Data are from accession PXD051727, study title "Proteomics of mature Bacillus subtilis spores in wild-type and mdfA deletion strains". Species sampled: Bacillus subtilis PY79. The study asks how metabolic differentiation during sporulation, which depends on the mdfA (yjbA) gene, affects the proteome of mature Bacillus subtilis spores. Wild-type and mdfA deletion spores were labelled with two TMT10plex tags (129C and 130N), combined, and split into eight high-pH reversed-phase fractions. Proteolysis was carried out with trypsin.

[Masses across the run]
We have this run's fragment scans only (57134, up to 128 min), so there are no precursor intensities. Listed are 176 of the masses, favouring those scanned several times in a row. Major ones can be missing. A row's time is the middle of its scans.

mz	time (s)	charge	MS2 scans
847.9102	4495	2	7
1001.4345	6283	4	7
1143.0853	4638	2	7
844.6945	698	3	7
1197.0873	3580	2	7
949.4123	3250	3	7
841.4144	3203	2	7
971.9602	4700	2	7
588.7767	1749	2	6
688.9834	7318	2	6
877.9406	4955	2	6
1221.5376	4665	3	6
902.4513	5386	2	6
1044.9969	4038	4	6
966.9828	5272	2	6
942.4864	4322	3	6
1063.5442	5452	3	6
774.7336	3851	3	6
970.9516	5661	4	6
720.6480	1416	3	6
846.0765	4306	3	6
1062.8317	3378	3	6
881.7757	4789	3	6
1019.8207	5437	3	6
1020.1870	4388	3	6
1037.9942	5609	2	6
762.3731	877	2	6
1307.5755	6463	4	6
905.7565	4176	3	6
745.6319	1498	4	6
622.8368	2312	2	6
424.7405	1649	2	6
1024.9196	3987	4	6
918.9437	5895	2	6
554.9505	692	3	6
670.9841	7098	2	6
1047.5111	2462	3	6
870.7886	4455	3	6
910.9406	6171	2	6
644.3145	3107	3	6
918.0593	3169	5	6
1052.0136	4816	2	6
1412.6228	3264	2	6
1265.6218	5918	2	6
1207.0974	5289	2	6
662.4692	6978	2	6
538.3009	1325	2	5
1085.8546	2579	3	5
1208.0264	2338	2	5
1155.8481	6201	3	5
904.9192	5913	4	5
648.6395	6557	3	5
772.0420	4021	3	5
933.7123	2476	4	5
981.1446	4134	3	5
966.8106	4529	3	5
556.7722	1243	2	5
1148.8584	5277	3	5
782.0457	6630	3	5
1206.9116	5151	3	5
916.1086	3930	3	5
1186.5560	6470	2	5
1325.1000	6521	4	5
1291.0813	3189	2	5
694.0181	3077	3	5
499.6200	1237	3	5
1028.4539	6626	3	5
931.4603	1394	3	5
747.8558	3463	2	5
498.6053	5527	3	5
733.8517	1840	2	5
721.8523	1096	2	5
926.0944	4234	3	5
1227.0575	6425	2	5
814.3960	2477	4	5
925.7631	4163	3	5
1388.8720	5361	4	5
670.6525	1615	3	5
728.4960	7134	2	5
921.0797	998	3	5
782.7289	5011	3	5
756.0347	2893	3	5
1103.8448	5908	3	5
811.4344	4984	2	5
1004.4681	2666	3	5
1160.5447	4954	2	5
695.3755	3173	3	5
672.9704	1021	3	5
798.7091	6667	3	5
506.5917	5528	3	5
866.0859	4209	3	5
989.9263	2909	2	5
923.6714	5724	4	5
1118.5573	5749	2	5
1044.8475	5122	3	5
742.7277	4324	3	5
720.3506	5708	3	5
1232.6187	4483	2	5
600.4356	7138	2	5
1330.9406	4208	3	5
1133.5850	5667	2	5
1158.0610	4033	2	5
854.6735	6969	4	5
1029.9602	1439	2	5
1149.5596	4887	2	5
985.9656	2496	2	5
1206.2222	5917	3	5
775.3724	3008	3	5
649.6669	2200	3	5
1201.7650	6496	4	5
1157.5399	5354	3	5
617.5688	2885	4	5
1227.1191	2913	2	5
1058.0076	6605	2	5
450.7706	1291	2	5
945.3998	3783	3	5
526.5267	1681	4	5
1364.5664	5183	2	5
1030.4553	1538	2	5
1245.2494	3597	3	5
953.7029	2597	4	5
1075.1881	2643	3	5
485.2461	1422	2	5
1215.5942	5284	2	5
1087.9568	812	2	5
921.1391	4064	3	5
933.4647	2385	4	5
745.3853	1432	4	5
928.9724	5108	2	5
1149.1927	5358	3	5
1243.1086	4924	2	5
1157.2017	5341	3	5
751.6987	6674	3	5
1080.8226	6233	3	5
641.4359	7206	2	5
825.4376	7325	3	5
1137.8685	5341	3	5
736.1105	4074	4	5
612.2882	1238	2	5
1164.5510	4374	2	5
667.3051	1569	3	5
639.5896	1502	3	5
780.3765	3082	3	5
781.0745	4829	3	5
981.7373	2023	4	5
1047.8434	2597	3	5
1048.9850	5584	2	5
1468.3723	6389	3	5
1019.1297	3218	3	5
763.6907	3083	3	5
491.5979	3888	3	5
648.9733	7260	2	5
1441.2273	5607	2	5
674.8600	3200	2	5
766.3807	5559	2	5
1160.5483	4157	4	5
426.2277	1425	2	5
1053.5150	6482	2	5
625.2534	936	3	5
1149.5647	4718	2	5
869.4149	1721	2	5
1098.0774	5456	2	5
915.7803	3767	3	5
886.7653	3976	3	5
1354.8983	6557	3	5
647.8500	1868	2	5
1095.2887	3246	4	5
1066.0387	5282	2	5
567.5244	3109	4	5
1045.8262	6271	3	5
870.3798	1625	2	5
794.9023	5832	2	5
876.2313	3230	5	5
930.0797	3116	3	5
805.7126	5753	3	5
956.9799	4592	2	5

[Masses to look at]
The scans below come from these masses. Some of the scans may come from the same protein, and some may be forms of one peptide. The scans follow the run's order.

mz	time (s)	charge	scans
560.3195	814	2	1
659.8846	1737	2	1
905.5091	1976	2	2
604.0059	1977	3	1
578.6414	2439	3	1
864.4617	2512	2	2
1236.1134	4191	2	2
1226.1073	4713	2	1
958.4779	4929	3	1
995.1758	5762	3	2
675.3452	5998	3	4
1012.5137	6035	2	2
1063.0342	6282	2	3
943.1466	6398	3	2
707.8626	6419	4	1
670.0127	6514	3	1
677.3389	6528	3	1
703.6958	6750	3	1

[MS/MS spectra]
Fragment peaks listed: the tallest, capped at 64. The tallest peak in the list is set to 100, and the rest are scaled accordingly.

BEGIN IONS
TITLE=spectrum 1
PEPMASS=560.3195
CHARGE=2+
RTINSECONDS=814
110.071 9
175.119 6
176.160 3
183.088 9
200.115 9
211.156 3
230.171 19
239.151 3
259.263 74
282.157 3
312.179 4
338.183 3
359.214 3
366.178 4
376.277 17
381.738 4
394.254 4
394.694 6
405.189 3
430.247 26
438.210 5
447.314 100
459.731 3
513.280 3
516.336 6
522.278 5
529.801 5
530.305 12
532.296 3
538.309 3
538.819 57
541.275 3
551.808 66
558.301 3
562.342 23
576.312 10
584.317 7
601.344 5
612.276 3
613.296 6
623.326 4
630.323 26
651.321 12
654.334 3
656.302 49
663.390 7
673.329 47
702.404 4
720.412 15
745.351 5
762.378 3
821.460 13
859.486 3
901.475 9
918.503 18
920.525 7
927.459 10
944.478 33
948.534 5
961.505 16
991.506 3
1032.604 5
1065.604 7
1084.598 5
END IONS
Fragment matches: none
Interpretation: no confident match

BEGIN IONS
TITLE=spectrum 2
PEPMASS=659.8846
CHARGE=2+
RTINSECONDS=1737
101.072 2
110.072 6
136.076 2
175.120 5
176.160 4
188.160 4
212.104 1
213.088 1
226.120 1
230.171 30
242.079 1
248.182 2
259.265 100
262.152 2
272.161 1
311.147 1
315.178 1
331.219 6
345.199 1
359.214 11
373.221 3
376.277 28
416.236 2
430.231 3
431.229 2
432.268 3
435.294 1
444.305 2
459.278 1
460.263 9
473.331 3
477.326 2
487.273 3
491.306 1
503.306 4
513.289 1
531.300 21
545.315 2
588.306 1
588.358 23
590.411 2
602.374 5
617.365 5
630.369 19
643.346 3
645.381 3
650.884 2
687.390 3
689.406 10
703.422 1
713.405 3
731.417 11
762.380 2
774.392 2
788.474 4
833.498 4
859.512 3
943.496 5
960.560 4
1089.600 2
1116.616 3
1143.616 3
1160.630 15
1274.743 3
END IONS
Fragment matches:
213.088 → int PD
230.171 → cleaved tag
272.161 → int TAV
331.219 → a1
359.214 → b1
376.277 → y1
432.268 → a2
460.263 → b2
491.306 → y2
503.306 → a3
513.289 → b3-H2O
531.300 → b3
588.358 → y3
602.374 → a4
630.369 → b4
650.884 → p-H2O++
689.406 → y4
703.422 → a5
713.405 → b5-H2O
731.417 → b5
788.474 → y5
859.512 → y6
943.496 → b7
960.560 → y7
Interpretation: (+229.16)-ETAVTPDK(+229.16) (prob. 99%)
From: Non-homologous end joining protein Ku (ku, O34859)

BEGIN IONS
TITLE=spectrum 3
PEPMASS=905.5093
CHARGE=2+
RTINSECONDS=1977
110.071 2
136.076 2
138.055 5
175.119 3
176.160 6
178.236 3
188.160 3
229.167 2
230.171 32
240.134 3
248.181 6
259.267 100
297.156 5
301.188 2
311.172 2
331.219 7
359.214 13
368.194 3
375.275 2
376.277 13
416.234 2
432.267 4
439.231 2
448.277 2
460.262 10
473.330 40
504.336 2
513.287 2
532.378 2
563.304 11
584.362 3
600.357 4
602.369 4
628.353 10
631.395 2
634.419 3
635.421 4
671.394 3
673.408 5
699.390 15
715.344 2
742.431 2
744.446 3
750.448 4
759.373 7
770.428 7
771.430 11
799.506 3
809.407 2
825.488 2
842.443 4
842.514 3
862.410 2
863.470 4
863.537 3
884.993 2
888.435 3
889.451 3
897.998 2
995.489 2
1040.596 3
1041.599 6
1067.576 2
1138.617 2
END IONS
Fragment matches:
230.171 → cleaved tag
240.134 → int PAA
297.156 → int PAQ
311.172 → int PAAA
331.219 → a1
359.214 → b1
368.194 → int APAQ
376.277 → y1
432.267 → a2
439.231 → int PAQAA
460.262 → b2
473.330 → y2
584.362 → y3-H2O
600.357 → a4
602.369 → y3
628.353 → b4
671.394 → a5
673.408 → y4
699.390 → b5
742.431 → a6
744.446 → y5
770.428 → b6
1040.596 → y8
Interpretation: (+229.16)-ETPAAAPAQAAEPK(+229.16) (prob. 99%)
From: Non-homologous end joining protein Ku (ku, O34859)

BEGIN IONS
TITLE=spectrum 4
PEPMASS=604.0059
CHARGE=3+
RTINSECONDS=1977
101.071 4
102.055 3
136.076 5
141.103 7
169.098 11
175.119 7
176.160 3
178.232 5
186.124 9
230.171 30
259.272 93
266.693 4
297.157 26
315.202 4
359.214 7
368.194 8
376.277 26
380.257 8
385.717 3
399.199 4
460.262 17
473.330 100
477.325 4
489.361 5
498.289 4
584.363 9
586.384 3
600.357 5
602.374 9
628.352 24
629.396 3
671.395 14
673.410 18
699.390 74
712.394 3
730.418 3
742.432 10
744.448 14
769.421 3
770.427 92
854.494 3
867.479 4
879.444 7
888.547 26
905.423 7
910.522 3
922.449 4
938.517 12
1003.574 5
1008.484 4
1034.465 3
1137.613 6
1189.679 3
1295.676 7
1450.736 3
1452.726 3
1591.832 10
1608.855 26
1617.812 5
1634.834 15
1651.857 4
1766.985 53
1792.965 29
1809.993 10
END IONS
Same neutral mass as scan 3, at another charge and at about the same time. Shared peaks include scan 3's b4, b5, b6, y1, y2, y3, y4 and y5.
Fragment matches:
101.071 → imm(Q)
102.055 → imm(E)
141.103 → int PA-CO
169.098 → int PA
230.171 → cleaved tag
297.157 → int PAQ
359.214 → b1
368.194 → int APAQ
376.277 → y1
460.262 → b2
473.330 → y2
584.363 → y3-H2O
600.357 → a4
602.374 → y3
628.352 → b4
671.395 → a5
673.410 → y4
699.390 → b5
742.432 → a6
744.448 → y5
770.427 → b6
854.494 → y6-H2O
867.479 → b7
910.522 → a8
938.517 → b8
1137.613 → b10
Interpretation: (+229.16)-ETPAAAPAQAAEPK(+229.16) (prob. 99%)
From: Non-homologous end joining protein Ku (ku, O34859)

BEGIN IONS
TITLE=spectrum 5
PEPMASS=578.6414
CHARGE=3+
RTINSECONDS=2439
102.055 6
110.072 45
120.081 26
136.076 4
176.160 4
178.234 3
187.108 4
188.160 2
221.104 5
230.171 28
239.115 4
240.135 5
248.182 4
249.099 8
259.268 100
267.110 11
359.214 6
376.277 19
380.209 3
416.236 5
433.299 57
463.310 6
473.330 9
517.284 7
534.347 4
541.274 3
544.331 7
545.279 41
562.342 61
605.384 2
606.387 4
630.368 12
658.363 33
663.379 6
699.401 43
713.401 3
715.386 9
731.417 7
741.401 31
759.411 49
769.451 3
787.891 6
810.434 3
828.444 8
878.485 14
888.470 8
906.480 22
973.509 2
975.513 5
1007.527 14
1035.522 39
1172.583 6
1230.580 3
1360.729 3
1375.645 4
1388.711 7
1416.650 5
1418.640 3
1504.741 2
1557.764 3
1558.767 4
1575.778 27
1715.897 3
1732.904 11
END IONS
Fragment matches:
102.055 → imm(E)
110.072 → imm(H)
120.081 → imm(F)
230.171 → cleaved tag
239.115 → int EH-CO
249.099 → int EH-H2O
267.110 → int EH
359.214 → b1
376.277 → y1
416.236 → b2
433.299 → y2
517.284 → a3
544.331 → y3-H2O
545.279 → b3
562.342 → y3
630.368 → a4
658.363 → b4
699.401 → y4
731.417 → a5
741.401 → b5-H2O
759.411 → b5
810.434 → y5-H2O
828.444 → y5
878.485 → a6
888.470 → b6-H2O
906.480 → b6
975.513 → y6
1007.527 → a7
1035.522 → b7
1172.583 → b8
Interpretation: (+229.16)-EGELTFEHEGK(+229.16) (prob. 99%)
From: Endospore coat-associated protein YutH (yutH, O32123)

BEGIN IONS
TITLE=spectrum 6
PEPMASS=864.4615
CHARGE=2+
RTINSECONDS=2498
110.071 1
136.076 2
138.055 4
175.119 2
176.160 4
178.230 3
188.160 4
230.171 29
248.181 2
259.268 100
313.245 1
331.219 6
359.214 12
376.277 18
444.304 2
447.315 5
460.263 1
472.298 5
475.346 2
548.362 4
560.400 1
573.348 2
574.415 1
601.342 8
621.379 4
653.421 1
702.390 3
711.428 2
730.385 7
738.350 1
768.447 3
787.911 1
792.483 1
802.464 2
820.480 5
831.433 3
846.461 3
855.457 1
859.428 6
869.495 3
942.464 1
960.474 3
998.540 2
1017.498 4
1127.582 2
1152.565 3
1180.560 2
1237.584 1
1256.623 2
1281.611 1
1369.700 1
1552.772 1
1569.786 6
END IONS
Fragment matches:
136.076 → imm(Y)
230.171 → cleaved tag
331.219 → a1
359.214 → b1
376.277 → y1
444.304 → a2
447.315 → y2
472.298 → b2
548.362 → y3
573.348 → a3
601.342 → b3
702.390 → a4
711.428 → y4
730.385 → b4
768.447 → y5
831.433 → a5
855.457 → p-H2O++
859.428 → b5
869.495 → y6
942.464 → b6-H2O
960.474 → b6
998.540 → y7
1017.498 → b7
1127.582 → y8
1152.565 → a8
1180.560 → b8
1256.623 → y9
1281.611 → b9
1369.700 → y10
Interpretation: (+229.16)-ELEEETGYTAK(+229.16) (prob. 99%)
From: ADP-ribose pyrophosphatase (nudF, P54570)

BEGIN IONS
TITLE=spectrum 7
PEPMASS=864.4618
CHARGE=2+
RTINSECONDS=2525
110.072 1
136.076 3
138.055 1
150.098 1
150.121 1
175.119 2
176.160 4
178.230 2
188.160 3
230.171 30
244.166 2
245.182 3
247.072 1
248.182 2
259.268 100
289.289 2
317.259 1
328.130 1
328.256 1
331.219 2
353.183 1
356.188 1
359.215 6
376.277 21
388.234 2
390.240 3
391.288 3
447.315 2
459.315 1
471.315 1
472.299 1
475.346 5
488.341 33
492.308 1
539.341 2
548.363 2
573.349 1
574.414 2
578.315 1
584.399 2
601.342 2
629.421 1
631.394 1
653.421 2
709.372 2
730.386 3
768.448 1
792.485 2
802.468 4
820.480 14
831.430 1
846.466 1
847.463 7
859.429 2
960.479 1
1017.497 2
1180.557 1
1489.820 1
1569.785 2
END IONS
The same precursor as scan 6 and at about the same time. Shared peaks include that scan's b5, b6, b7, b8, y1, y2, y3 and y5.
Fragment matches:
136.076 → imm(Y)
230.171 → cleaved tag
331.219 → a1
359.215 → b1
376.277 → y1
447.315 → y2
472.299 → b2
548.363 → y3
573.349 → a3
601.342 → b3
730.386 → b4
768.448 → y5
831.430 → a5
859.429 → b5
960.479 → b6
1017.497 → b7
1180.557 → b8
Interpretation: (+229.16)-ELEEETGYTAK(+229.16) (prob. 99%)
From: ADP-ribose pyrophosphatase (nudF, P54570)

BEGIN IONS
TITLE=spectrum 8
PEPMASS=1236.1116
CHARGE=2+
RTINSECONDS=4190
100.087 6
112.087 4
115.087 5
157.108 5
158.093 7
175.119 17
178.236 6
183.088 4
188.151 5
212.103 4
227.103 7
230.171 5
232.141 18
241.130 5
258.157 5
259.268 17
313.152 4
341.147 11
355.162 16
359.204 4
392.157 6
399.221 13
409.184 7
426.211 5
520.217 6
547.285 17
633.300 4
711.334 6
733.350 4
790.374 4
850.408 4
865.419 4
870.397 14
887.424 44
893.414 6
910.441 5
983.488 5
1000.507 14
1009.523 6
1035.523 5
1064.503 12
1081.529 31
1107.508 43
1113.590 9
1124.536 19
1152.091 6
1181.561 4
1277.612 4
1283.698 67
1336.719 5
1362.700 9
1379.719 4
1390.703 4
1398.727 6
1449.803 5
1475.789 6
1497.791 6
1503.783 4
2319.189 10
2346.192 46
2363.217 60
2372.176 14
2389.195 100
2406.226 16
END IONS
Fragment matches: none
Interpretation: no reliable match

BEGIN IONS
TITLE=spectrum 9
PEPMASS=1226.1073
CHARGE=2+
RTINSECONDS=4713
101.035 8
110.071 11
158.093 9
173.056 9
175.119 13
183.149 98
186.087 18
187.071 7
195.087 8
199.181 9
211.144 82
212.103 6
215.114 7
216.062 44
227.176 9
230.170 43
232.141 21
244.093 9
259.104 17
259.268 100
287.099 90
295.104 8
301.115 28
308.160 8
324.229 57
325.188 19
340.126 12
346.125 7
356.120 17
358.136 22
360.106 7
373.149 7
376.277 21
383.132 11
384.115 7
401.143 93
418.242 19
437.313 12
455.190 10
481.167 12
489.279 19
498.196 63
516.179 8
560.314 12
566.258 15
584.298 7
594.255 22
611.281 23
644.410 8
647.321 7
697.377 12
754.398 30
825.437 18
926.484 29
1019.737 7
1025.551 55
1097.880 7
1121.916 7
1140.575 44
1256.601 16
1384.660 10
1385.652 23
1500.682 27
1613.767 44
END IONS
Fragment matches: none
Interpretation: unidentified

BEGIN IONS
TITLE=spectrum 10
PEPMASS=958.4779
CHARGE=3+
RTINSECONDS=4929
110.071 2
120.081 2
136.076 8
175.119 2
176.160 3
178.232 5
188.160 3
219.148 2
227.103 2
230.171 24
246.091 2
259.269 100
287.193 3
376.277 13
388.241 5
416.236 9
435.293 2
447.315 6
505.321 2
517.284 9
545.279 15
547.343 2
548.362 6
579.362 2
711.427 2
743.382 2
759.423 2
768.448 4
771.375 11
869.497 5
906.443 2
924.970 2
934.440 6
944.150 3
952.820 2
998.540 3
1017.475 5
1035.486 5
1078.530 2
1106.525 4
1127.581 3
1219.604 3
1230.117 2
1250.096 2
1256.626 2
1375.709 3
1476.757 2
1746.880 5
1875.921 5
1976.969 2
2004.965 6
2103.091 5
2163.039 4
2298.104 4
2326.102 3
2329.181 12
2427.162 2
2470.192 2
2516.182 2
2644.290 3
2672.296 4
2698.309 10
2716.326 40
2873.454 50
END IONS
Compared with scan 7, the neutral mass is about 1145.50 Da heavier. The peaks in common include that scan's y1, y2, y3 and y5. Moved by the same mass: scan 7's b3 to 1746.880 (b13 here), b4 to 1875.921 (b14 here), b5 to 2004.965 (b15 here), b7 to 2163.039 (b17 here), b8 to 2326.102 (b18 here).
Fragment matches:
136.076 → imm(Y)
230.171 → cleaved tag
287.193 → b1
376.277 → y1
388.241 → a2
416.236 → b2
447.315 → y2
517.284 → a3
545.279 → b3
548.362 → y3
711.427 → y4
743.382 → a5
768.448 → y5
771.375 → b5
869.497 → y6
906.443 → a6
934.440 → b6
952.820 → p-NH3+++
998.540 → y7
1017.475 → b7-H2O
1035.486 → b7
1078.530 → a8
1106.525 → b8
1127.581 → y8
1219.604 → b9
1256.626 → y9
1375.709 → b10
1746.880 → b13
1875.921 → b14
1976.969 → a15
2004.965 → b15
2103.091 → y16
2163.039 → b17
2298.104 → a18
2326.102 → b18
2329.181 → y18
2427.162 → b19
2873.454 → p
Interpretation: (+229.16)-GEEPEYTALRELEEETGYTAK(+229.16) (prob. 90%)
From: ADP-ribose pyrophosphatase (nudF, P54570)

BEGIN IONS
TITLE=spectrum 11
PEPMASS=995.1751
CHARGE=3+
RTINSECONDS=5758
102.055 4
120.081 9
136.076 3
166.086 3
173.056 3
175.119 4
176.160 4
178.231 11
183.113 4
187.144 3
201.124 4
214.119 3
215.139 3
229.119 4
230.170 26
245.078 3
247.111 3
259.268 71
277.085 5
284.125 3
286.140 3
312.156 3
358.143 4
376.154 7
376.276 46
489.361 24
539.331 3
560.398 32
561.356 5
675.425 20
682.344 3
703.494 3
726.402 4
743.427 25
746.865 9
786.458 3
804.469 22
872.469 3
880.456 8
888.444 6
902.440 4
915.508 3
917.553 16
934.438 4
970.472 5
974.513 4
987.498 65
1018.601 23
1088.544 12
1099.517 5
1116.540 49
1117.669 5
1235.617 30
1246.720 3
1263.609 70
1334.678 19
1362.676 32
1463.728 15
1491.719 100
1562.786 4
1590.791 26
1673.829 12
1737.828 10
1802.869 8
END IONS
Fragment matches:
102.055 → imm(E)
120.081 → imm(F)
183.113 → int VT-H2O
187.144 → int TL-CO
201.124 → int VT
215.139 → int TL
229.119 → int LD
230.170 → cleaved tag
245.078 → int DE
247.111 → int VM(+15.99)
277.085 → int M(+15.99)E
358.143 → int EVM(+15.99)-H2O
376.154 → int EVM(+15.99)
376.276 → y1
489.361 → y2
560.398 → y3
675.425 → y4
726.402 → b4-NH3
743.427 → b4
786.458 → y5-H2O
804.469 → y5
872.469 → b5
917.553 → y6
970.472 → b6-NH3
987.498 → b6
1018.601 → y7
1088.544 → a7
1099.517 → b7-NH3
1116.540 → b7
1117.669 → y8
1235.617 → a8
1246.720 → y9
1263.609 → b8
1334.678 → a9
1362.676 → b9
1463.728 → a10
1491.719 → b10
1562.786 → a11
1590.791 → b11
1673.829 → b12-CH4SO
1737.828 → b12
1802.869 → b13-CH4SO
Interpretation: (+229.16)-RELDEDEFVEVM(+15.99)EVTLEDALK(+229.16) (prob. 99%)
From: ADP-ribose pyrophosphatase (nudF, P54570)

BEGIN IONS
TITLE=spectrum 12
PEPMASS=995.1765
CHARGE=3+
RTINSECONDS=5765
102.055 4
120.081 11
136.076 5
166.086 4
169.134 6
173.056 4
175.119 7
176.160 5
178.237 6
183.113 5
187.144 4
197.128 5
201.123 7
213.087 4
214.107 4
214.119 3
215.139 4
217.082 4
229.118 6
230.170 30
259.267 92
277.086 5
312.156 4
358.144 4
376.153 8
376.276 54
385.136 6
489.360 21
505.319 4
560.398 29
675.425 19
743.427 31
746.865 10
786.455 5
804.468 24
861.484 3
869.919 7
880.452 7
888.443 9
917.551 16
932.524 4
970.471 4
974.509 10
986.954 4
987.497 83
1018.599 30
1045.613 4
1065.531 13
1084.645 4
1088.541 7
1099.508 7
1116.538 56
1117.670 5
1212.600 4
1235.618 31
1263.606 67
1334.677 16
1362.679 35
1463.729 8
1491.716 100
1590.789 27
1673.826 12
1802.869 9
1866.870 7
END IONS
The same precursor as scan 11 and at about the same time. Shared peaks include scan 11's y1, y2, y3, y4, y5, y6, y7 and y8.
Fragment matches:
102.055 → imm(E)
120.081 → imm(F)
183.113 → int VT-H2O
187.144 → int TL-CO
197.128 → int TL-H2O
201.123 → int VT
215.139 → int TL
229.118 → int LD
230.170 → cleaved tag
277.086 → int M(+15.99)E
358.144 → int EVM(+15.99)-H2O
376.153 → int EVM(+15.99)
376.276 → y1
489.360 → y2
560.398 → y3
675.425 → y4
743.427 → b4
786.455 → y5-H2O
804.468 → y5
917.551 → y6
970.471 → b6-NH3
987.497 → b6
1018.599 → y7
1088.541 → a7
1099.508 → b7-NH3
1116.538 → b7
1117.670 → y8
1235.618 → a8
1263.606 → b8
1334.677 → a9
1362.679 → b9
1463.729 → a10
1491.716 → b10
1590.789 → b11
1673.826 → b12-CH4SO
1802.869 → b13-CH4SO
1866.870 → b13
Interpretation: (+229.16)-RELDEDEFVEVM(+15.99)EVTLEDALK(+229.16) (prob. 99%)
From: ADP-ribose pyrophosphatase (nudF, P54570)

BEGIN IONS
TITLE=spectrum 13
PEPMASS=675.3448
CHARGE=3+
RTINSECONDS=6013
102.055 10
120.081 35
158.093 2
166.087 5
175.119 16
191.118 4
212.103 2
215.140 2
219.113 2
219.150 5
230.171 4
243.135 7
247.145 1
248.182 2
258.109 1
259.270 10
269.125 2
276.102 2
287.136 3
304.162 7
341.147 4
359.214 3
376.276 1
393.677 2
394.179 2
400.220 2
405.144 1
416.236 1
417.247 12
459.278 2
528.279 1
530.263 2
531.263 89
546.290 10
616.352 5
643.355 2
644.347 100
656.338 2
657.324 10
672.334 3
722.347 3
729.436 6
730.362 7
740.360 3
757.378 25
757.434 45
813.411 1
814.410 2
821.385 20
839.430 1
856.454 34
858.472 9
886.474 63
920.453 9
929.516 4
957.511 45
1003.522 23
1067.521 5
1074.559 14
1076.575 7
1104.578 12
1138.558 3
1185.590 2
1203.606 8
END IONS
Fragment matches:
102.055 → imm(E)
120.081 → imm(F)
158.093 → y1-NH3
175.119 → y1
191.118 → int AF-CO
215.140 → int LE-CO
219.113 → int AF
219.150 → int FV-CO
230.171 → cleaved tag
243.135 → int LE
247.145 → int FV
258.109 → int QE
276.102 → int M(+15.99)Q
287.136 → y2-NH3
304.162 → y2
359.214 → b1
394.179 → int FVM(+15.99)
400.220 → y3-NH3
405.144 → int M(+15.99)QE
416.236 → b2
417.247 → y3
528.279 → y4-H2O
531.263 → b3
546.290 → y4
616.352 → a4
644.347 → b4
656.338 → y5-H2O
657.324 → y5-NH3
729.436 → a5
757.434 → b5
821.385 → y6
856.454 → y7-CH4SO
886.474 → b6
920.453 → y7
929.516 → a7
957.511 → b7
1003.522 → y8-CH4SO
1067.521 → y8
1074.559 → y9-CH4SO
1104.578 → b8
1138.558 → y9
1203.606 → y10-CH4SO
Interpretation: (+229.16)-EGDILEAFVM(+15.99)QEIER (prob. 99%)
From: Translation initiation factor IF-2 (infB, P17889)

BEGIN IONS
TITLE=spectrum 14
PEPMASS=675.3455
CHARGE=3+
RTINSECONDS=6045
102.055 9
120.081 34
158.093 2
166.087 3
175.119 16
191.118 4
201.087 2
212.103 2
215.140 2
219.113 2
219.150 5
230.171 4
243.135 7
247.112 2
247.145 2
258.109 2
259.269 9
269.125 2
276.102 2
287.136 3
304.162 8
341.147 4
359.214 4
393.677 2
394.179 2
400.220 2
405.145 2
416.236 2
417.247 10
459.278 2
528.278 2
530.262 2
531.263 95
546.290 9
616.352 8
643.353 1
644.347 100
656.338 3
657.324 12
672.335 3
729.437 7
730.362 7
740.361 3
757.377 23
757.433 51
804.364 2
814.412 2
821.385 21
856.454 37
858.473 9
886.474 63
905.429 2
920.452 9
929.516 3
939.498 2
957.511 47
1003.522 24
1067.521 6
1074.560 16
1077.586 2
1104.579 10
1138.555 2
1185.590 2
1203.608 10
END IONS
Same precursor as scan 13. The peaks in common include scan 13's y1, y2, y3, y4, y6, y7, y8 and y9.
Fragment matches:
102.055 → imm(E)
120.081 → imm(F)
158.093 → y1-NH3
175.119 → y1
191.118 → int AF-CO
201.087 → int EA
215.140 → int LE-CO
219.113 → int AF
219.150 → int FV-CO
230.171 → cleaved tag
243.135 → int LE
247.112 → int VM(+15.99)
247.145 → int FV
258.109 → int QE
276.102 → int M(+15.99)Q
287.136 → y2-NH3
304.162 → y2
359.214 → b1
394.179 → int FVM(+15.99)
400.220 → y3-NH3
405.145 → int M(+15.99)QE
416.236 → b2
417.247 → y3
528.278 → y4-H2O
531.263 → b3
546.290 → y4
616.352 → a4
644.347 → b4
656.338 → y5-H2O
657.324 → y5-NH3
729.437 → a5
757.433 → b5
804.364 → y6-NH3
821.385 → y6
856.454 → y7-CH4SO
886.474 → b6
920.452 → y7
929.516 → a7
939.498 → b7-H2O
957.511 → b7
1003.522 → y8-CH4SO
1067.521 → y8
1074.560 → y9-CH4SO
1104.579 → b8
1138.555 → y9
1203.608 → y10-CH4SO
Interpretation: (+229.16)-EGDILEAFVM(+15.99)QEIER (prob. 99%)
From: Translation initiation factor IF-2 (infB, P17889)

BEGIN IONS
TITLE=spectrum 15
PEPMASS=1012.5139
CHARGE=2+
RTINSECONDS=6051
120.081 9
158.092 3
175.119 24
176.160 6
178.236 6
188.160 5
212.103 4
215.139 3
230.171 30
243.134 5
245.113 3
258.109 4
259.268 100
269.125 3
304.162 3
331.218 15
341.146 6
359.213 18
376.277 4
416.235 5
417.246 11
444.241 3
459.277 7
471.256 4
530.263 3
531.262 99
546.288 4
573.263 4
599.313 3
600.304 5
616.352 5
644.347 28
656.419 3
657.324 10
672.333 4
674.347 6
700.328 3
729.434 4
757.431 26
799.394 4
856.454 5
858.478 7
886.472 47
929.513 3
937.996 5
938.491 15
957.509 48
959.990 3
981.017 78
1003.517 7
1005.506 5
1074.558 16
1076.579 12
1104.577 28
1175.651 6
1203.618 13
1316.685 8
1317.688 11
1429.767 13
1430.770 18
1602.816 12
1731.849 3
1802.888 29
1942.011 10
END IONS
Same neutral mass as scan 13, at another charge. Recurring here: scan 13's b5, b6, b7, b8, y1, y2, y3 and y4.
Fragment matches:
120.081 → imm(F)
158.092 → y1-NH3
175.119 → y1
215.139 → int LE-CO
230.171 → cleaved tag
243.134 → int LE
258.109 → int QE
304.162 → y2
331.218 → a1
359.213 → b1
416.235 → b2
417.246 → y3
531.262 → b3
546.288 → y4
616.352 → a4
644.347 → b4
657.324 → y5-NH3
674.347 → y5
729.434 → a5
757.431 → b5
856.454 → y7-CH4SO
858.478 → a6
886.472 → b6
929.513 → a7
957.509 → b7
1003.517 → p-H2O++
1074.558 → y9-CH4SO
1076.579 → a8
1104.577 → b8
1316.685 → y11-CH4SO
1317.688 → y11-CH4SO iso1
1429.767 → y12-CH4SO
1430.770 → y12-CH4SO iso1
Interpretation: (+229.16)-EGDILEAFVM(+15.99)QEIER (prob. 99%)
From: Translation initiation factor IF-2 (infB, P17889)

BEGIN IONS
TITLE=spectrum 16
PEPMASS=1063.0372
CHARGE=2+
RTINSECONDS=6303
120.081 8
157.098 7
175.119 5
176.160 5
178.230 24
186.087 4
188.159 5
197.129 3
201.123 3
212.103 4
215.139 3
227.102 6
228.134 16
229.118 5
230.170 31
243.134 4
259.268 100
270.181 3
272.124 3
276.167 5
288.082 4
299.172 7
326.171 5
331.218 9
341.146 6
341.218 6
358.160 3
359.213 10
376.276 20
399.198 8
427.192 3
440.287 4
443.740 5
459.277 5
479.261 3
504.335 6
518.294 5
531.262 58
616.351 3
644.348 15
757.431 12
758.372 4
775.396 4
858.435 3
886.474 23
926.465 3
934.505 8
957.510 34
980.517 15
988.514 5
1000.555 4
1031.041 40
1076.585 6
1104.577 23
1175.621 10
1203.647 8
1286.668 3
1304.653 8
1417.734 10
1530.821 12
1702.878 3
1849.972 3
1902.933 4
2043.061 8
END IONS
Against scan 14, this peptide measures about 101.05 Da heavier. Shared peaks include scan 14's b1, b3, b4, b5, b6, b7 and b8. Shifted by that mass: that scan's y1 to 276.167 (y2 here), y3 to 518.294 (y4 here).
Fragment matches:
120.081 → imm(F)
230.170 → cleaved tag
276.167 → y2
331.218 → a1
359.213 → b1
518.294 → y4
531.262 → b3
616.351 → a4
644.348 → b4
757.431 → b5
758.372 → y6-NH3
775.396 → y6
858.435 → y7-CH4SO
886.474 → b6
957.510 → b7
1031.041 → p-CH4SO++
1076.585 → a8
1104.577 → b8
1203.647 → b9
1304.653 → y11-CH4SO
1417.734 → y12-CH4SO
1530.821 → y13-CH4SO
1702.878 → y15-CH4SO
Interpretation: (+229.16)-EGDILEAFVM(+15.99)QEIERT (prob. 99%)
From: Translation initiation factor IF-2 (infB, P17889)

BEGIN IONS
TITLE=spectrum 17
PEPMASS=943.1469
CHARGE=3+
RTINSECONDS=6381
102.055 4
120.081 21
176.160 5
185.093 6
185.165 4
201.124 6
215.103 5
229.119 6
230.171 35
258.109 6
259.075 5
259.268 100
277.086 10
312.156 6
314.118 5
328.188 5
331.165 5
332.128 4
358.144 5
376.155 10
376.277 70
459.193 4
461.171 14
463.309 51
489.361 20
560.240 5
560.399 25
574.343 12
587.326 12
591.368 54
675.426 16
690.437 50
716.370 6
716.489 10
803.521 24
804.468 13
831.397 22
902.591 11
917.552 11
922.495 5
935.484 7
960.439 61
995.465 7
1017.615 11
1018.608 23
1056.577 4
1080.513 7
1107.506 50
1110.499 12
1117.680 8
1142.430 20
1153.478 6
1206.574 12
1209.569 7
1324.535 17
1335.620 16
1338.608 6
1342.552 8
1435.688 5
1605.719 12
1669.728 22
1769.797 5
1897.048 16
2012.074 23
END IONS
Against scan 11, this peptide measures about 156.08 Da lighter. The peaks in common include scan 11's y1, y2, y3, y4, y5, y6, y7 and y8. Shifted by that mass: that scan's b5 to 716.370 (b4 here), b6 to 831.397 (b5 here), b7 to 960.439 (b6 here), b8 to 1107.506 (b7 here), b9 to 1206.574 (b8 here).
Fragment matches:
102.055 → imm(E)
120.081 → imm(F)
230.171 → cleaved tag
328.188 → int VEV
358.144 → int EVM(+15.99)-H2O
376.155 → int EVM(+15.99)
376.277 → y1
489.361 → y2
560.399 → y3
587.326 → b3
675.426 → y4
716.370 → b4
804.468 → y5
831.397 → b5
917.552 → y6
960.439 → b6
1018.608 → y7
1107.506 → b7
1117.680 → y8
1206.574 → b8
1335.620 → b9
Interpretation: (+229.16)-ELDEDEFVEVM(+15.99)EVTLEDALK(+229.16) (prob. 99%)
From: ADP-ribose pyrophosphatase (nudF, P54570)

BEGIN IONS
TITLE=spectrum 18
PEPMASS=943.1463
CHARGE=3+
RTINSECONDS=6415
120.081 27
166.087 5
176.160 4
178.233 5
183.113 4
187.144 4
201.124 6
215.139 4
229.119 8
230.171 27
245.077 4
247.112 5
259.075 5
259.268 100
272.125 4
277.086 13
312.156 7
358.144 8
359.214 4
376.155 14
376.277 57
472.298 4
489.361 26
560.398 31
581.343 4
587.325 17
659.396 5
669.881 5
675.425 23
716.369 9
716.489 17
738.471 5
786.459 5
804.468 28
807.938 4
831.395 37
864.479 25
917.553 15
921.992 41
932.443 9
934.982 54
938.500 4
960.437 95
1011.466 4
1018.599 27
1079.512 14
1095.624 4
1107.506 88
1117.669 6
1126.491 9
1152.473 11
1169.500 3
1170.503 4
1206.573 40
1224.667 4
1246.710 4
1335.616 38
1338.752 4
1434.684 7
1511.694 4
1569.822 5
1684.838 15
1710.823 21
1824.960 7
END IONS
Same precursor as scan 17. Shared peaks include scan 17's y1, y2, y3, y4, y5, y6, y7 and y8.
Fragment matches:
120.081 → imm(F)
183.113 → int VT-H2O
187.144 → int TL-CO
201.124 → int VT
215.139 → int TL
229.119 → int LD
230.171 → cleaved tag
245.077 → int DE
247.112 → int VM(+15.99)
259.075 → int M(+15.99)E-H2O
277.086 → int M(+15.99)E
358.144 → int EVM(+15.99)-H2O
359.214 → b1
376.155 → int EVM(+15.99)
376.277 → y1
472.298 → b2
489.361 → y2
560.398 → y3
587.325 → b3
675.425 → y4
716.369 → b4
786.459 → y5-H2O
804.468 → y5
831.395 → b5
917.553 → y6
932.443 → a6
960.437 → b6
1018.599 → y7
1079.512 → a7
1107.506 → b7
1117.669 → y8
1206.573 → b8
1246.710 → y9
1335.616 → b9
1434.684 → b10
Interpretation: (+229.16)-ELDEDEFVEVM(+15.99)EVTLEDALK(+229.16) (prob. 99%)
From: ADP-ribose pyrophosphatase (nudF, P54570)

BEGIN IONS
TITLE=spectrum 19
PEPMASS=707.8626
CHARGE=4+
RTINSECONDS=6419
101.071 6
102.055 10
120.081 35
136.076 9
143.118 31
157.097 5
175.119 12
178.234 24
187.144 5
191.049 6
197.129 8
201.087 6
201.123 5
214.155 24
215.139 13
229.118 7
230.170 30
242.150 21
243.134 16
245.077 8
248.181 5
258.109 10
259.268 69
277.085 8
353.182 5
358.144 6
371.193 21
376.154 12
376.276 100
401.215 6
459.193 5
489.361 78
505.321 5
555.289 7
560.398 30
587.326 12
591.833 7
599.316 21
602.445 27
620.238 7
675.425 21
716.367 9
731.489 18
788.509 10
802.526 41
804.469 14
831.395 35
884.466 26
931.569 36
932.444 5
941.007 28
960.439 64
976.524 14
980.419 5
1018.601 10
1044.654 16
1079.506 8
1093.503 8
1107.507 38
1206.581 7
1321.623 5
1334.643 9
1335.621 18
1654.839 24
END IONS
Fragment matches:
102.055 → imm(E)
120.081 → imm(F)
230.170 → cleaved tag
358.144 → int EVM(+15.99)-H2O
376.154 → int EVM(+15.99)
376.276 → y1
489.361 → y2
560.398 → y3
587.326 → b3
675.425 → y4
716.367 → b4
804.469 → y5
831.395 → b5
932.444 → a6
960.439 → b6
1018.601 → y7
1079.506 → a7
1107.507 → b7
1206.581 → b8
1335.621 → b9
Interpretation: (+229.16)-ELDEDEFVEVM(+15.99)EVTLEDALK(+229.16) via the M+1 peak (prob. 99%)
From: ADP-ribose pyrophosphatase (nudF, P54570)

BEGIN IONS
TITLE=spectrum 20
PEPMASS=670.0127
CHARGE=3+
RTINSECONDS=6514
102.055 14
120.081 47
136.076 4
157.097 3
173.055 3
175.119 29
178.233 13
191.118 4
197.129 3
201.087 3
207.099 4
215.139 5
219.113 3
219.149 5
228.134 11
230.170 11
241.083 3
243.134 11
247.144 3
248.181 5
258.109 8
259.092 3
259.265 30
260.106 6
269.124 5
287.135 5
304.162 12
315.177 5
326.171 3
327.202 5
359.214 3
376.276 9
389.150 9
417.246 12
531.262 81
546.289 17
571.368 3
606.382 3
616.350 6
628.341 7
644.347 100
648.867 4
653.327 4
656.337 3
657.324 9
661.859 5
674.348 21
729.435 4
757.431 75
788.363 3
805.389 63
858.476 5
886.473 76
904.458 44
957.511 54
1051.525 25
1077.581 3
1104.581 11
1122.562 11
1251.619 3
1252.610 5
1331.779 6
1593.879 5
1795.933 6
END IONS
Relative to scan 13, the neutral mass is about 16.00 Da lighter. Recurring here: that scan's b5, b6, b7, b8, y1, y2, y3 and y4. Moved by the same mass: that scan's y6 to 805.389, y7 to 904.458, y8 to 1051.525, y9 to 1122.562.
Fragment matches:
102.055 → imm(E)
120.081 → imm(F)
173.055 → int GD
175.119 → y1
191.118 → int AF-CO
201.087 → int EA
215.139 → int LE-CO
219.113 → int AF
219.149 → int FV-CO
230.170 → cleaved tag
243.134 → int LE
247.144 → int FV
258.109 → int QE
260.106 → int MQ
287.135 → y2-NH3
304.162 → y2
359.214 → b1
389.150 → int MQE
417.246 → y3
531.262 → b3
546.289 → y4
616.350 → a4
644.347 → b4
656.337 → y5-H2O
657.324 → y5-NH3
674.348 → y5
729.435 → a5
757.431 → b5
788.363 → y6-NH3
805.389 → y6
858.476 → a6
886.473 → b6
904.458 → y7
957.511 → b7
1051.525 → y8
1104.581 → b8
1122.562 → y9
Interpretation: (+229.16)-EGDILEAFVMQEIER (prob. 99%)
From: Translation initiation factor IF-2 (infB, P17889)

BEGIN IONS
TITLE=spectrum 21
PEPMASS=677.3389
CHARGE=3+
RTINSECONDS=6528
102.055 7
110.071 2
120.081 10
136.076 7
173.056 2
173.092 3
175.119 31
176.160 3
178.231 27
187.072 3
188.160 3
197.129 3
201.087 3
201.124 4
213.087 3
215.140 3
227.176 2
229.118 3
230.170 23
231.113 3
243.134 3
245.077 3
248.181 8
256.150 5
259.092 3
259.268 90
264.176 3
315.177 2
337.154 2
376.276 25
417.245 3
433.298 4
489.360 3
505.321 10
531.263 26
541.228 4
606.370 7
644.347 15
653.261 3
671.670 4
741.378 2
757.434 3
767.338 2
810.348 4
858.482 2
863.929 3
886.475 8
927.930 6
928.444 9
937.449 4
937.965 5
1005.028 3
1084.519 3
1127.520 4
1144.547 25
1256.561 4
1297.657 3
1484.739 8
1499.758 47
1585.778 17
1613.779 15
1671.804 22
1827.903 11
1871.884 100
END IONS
Compared with scan 20, this peptide measures about 21.98 Da heavier. Recurring here: scan 20's b3, b4, b5, b6, y1 and y3. Moved by the same mass: that scan's y9 to 1144.547.
Fragment matches:
102.055 → imm(E)
120.081 → imm(F)
175.119 → y1
230.170 → cleaved tag
417.245 → y3
531.263 → b3
644.347 → b4
671.670 → p-NH3+++
741.378 → y12-H2O++
757.434 → b5
810.348 → y6-NH3
858.482 → a6
886.475 → b6
1127.520 → y9-NH3
1144.547 → y9
1256.561 → y10-NH3
1499.758 → y12
1585.778 → a12
1613.779 → b12
1671.804 → y14
Interpretation: (+229.16)-EGDILEAFVMQEIER, carrying a sodium ion in place of a proton (+21.982 Da) at an undetermined site (prob. 90%)
From: Translation initiation factor IF-2 (infB, P17889)

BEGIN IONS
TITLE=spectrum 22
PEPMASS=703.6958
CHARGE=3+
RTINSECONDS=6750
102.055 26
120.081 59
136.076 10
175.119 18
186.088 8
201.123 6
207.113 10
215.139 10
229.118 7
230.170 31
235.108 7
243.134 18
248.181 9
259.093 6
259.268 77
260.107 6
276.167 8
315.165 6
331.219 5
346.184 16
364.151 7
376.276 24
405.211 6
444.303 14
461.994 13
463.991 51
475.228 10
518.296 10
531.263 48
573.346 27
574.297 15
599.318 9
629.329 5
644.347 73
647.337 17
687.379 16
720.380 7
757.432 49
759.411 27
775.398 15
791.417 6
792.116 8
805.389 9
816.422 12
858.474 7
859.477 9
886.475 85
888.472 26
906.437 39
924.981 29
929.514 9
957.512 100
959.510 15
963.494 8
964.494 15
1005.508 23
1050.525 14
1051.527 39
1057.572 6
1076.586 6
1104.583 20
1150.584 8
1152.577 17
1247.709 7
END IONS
Against scan 16, this peptide measures about 15.99 Da lighter. Recurring here: scan 16's b4, b5, b6, b7, b8, y2, y4 and y6.
Fragment matches:
102.055 → y1-H2O
120.081 → imm(F)
201.123 → int DI-CO
215.139 → int LE-CO
229.118 → int DI
230.170 → cleaved tag
243.134 → int LE
260.107 → int MQ
276.167 → y2
315.165 → y5-H2O++
331.219 → a1
405.211 → y3
518.296 → y4
531.263 → b3
629.329 → y5-H2O
644.347 → b4
647.337 → y5
757.432 → b5
775.398 → y6
886.475 → b6
906.437 → y7
929.514 → a7
957.512 → b7
1005.508 → y8
1076.586 → a8
1104.583 → b8
1152.577 → y9
Interpretation: (+229.16)-EGDILEAFVMQEIERT (prob. 99%)
From: Translation initiation factor IF-2 (infB, P17889)
Looks chimeric with: (+229.16)-TLEEGQAVSFEIVEGNR (3+), giving y1 175.119, y3 346.184, b2 444.303, y4 475.228, b3 573.346, y5 574.297, y6 687.379, b5 759.411, y7 816.422, y8 963.494, y9 1050.525, b8 1057.572

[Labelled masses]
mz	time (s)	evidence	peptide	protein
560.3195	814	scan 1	unassigned	-
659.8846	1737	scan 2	(+229.16)-ETAVTPDK(+229.16)	ku
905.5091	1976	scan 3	(+229.16)-ETPAAAPAQAAEPK(+229.16)	ku
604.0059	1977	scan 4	(+229.16)-ETPAAAPAQAAEPK(+229.16)	ku
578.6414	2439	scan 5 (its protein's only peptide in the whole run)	(+229.16)-EGELTFEHEGK(+229.16)	yutH (rests on one peptide)
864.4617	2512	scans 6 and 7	(+229.16)-ELEEETGYTAK(+229.16)	nudF
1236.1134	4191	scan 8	unassigned	-
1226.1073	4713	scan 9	unassigned	-
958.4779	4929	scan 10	(+229.16)-GEEPEYTALRELEEETGYTAK(+229.16)	nudF
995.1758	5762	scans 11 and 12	(+229.16)-RELDEDEFVEVM(+15.99)EVTLEDALK(+229.16)	nudF
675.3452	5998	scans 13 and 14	(+229.16)-EGDILEAFVM(+15.99)QEIER	infB
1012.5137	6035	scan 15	(+229.16)-EGDILEAFVM(+15.99)QEIER	infB
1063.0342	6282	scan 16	(+229.16)-EGDILEAFVM(+15.99)QEIERT	infB
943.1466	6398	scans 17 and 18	(+229.16)-ELDEDEFVEVM(+15.99)EVTLEDALK(+229.16)	nudF
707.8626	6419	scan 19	(+229.16)-ELDEDEFVEVM(+15.99)EVTLEDALK(+229.16) via the M+1 peak	nudF
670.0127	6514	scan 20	(+229.16)-EGDILEAFVMQEIER	infB
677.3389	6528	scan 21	(+229.16)-EGDILEAFVMQEIER with a sodium ion in place of a proton (+21.982 Da) (unlocalised)	infB
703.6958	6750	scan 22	(+229.16)-EGDILEAFVMQEIERT	infB

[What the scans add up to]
- Scans 2, 3 and 4: 2 peptides of Non-homologous end joining protein Ku (ku, O34859). These scans cover residues 246-253 and 280-293 of its 311 residues.
- Scans 6, 7, 10, 11, 12, 17, 18 and 19: 4 peptides of ADP-ribose pyrophosphatase (nudF, P54570). These scans cover residues 82-102 and 136-156 of its 185 residues.
- Scans 13, 14, 15, 16, 20, 21 and 22: 2 peptides of Translation initiation factor IF-2 (infB, P17889). These scans cover residues 701-716 of its 716 residues.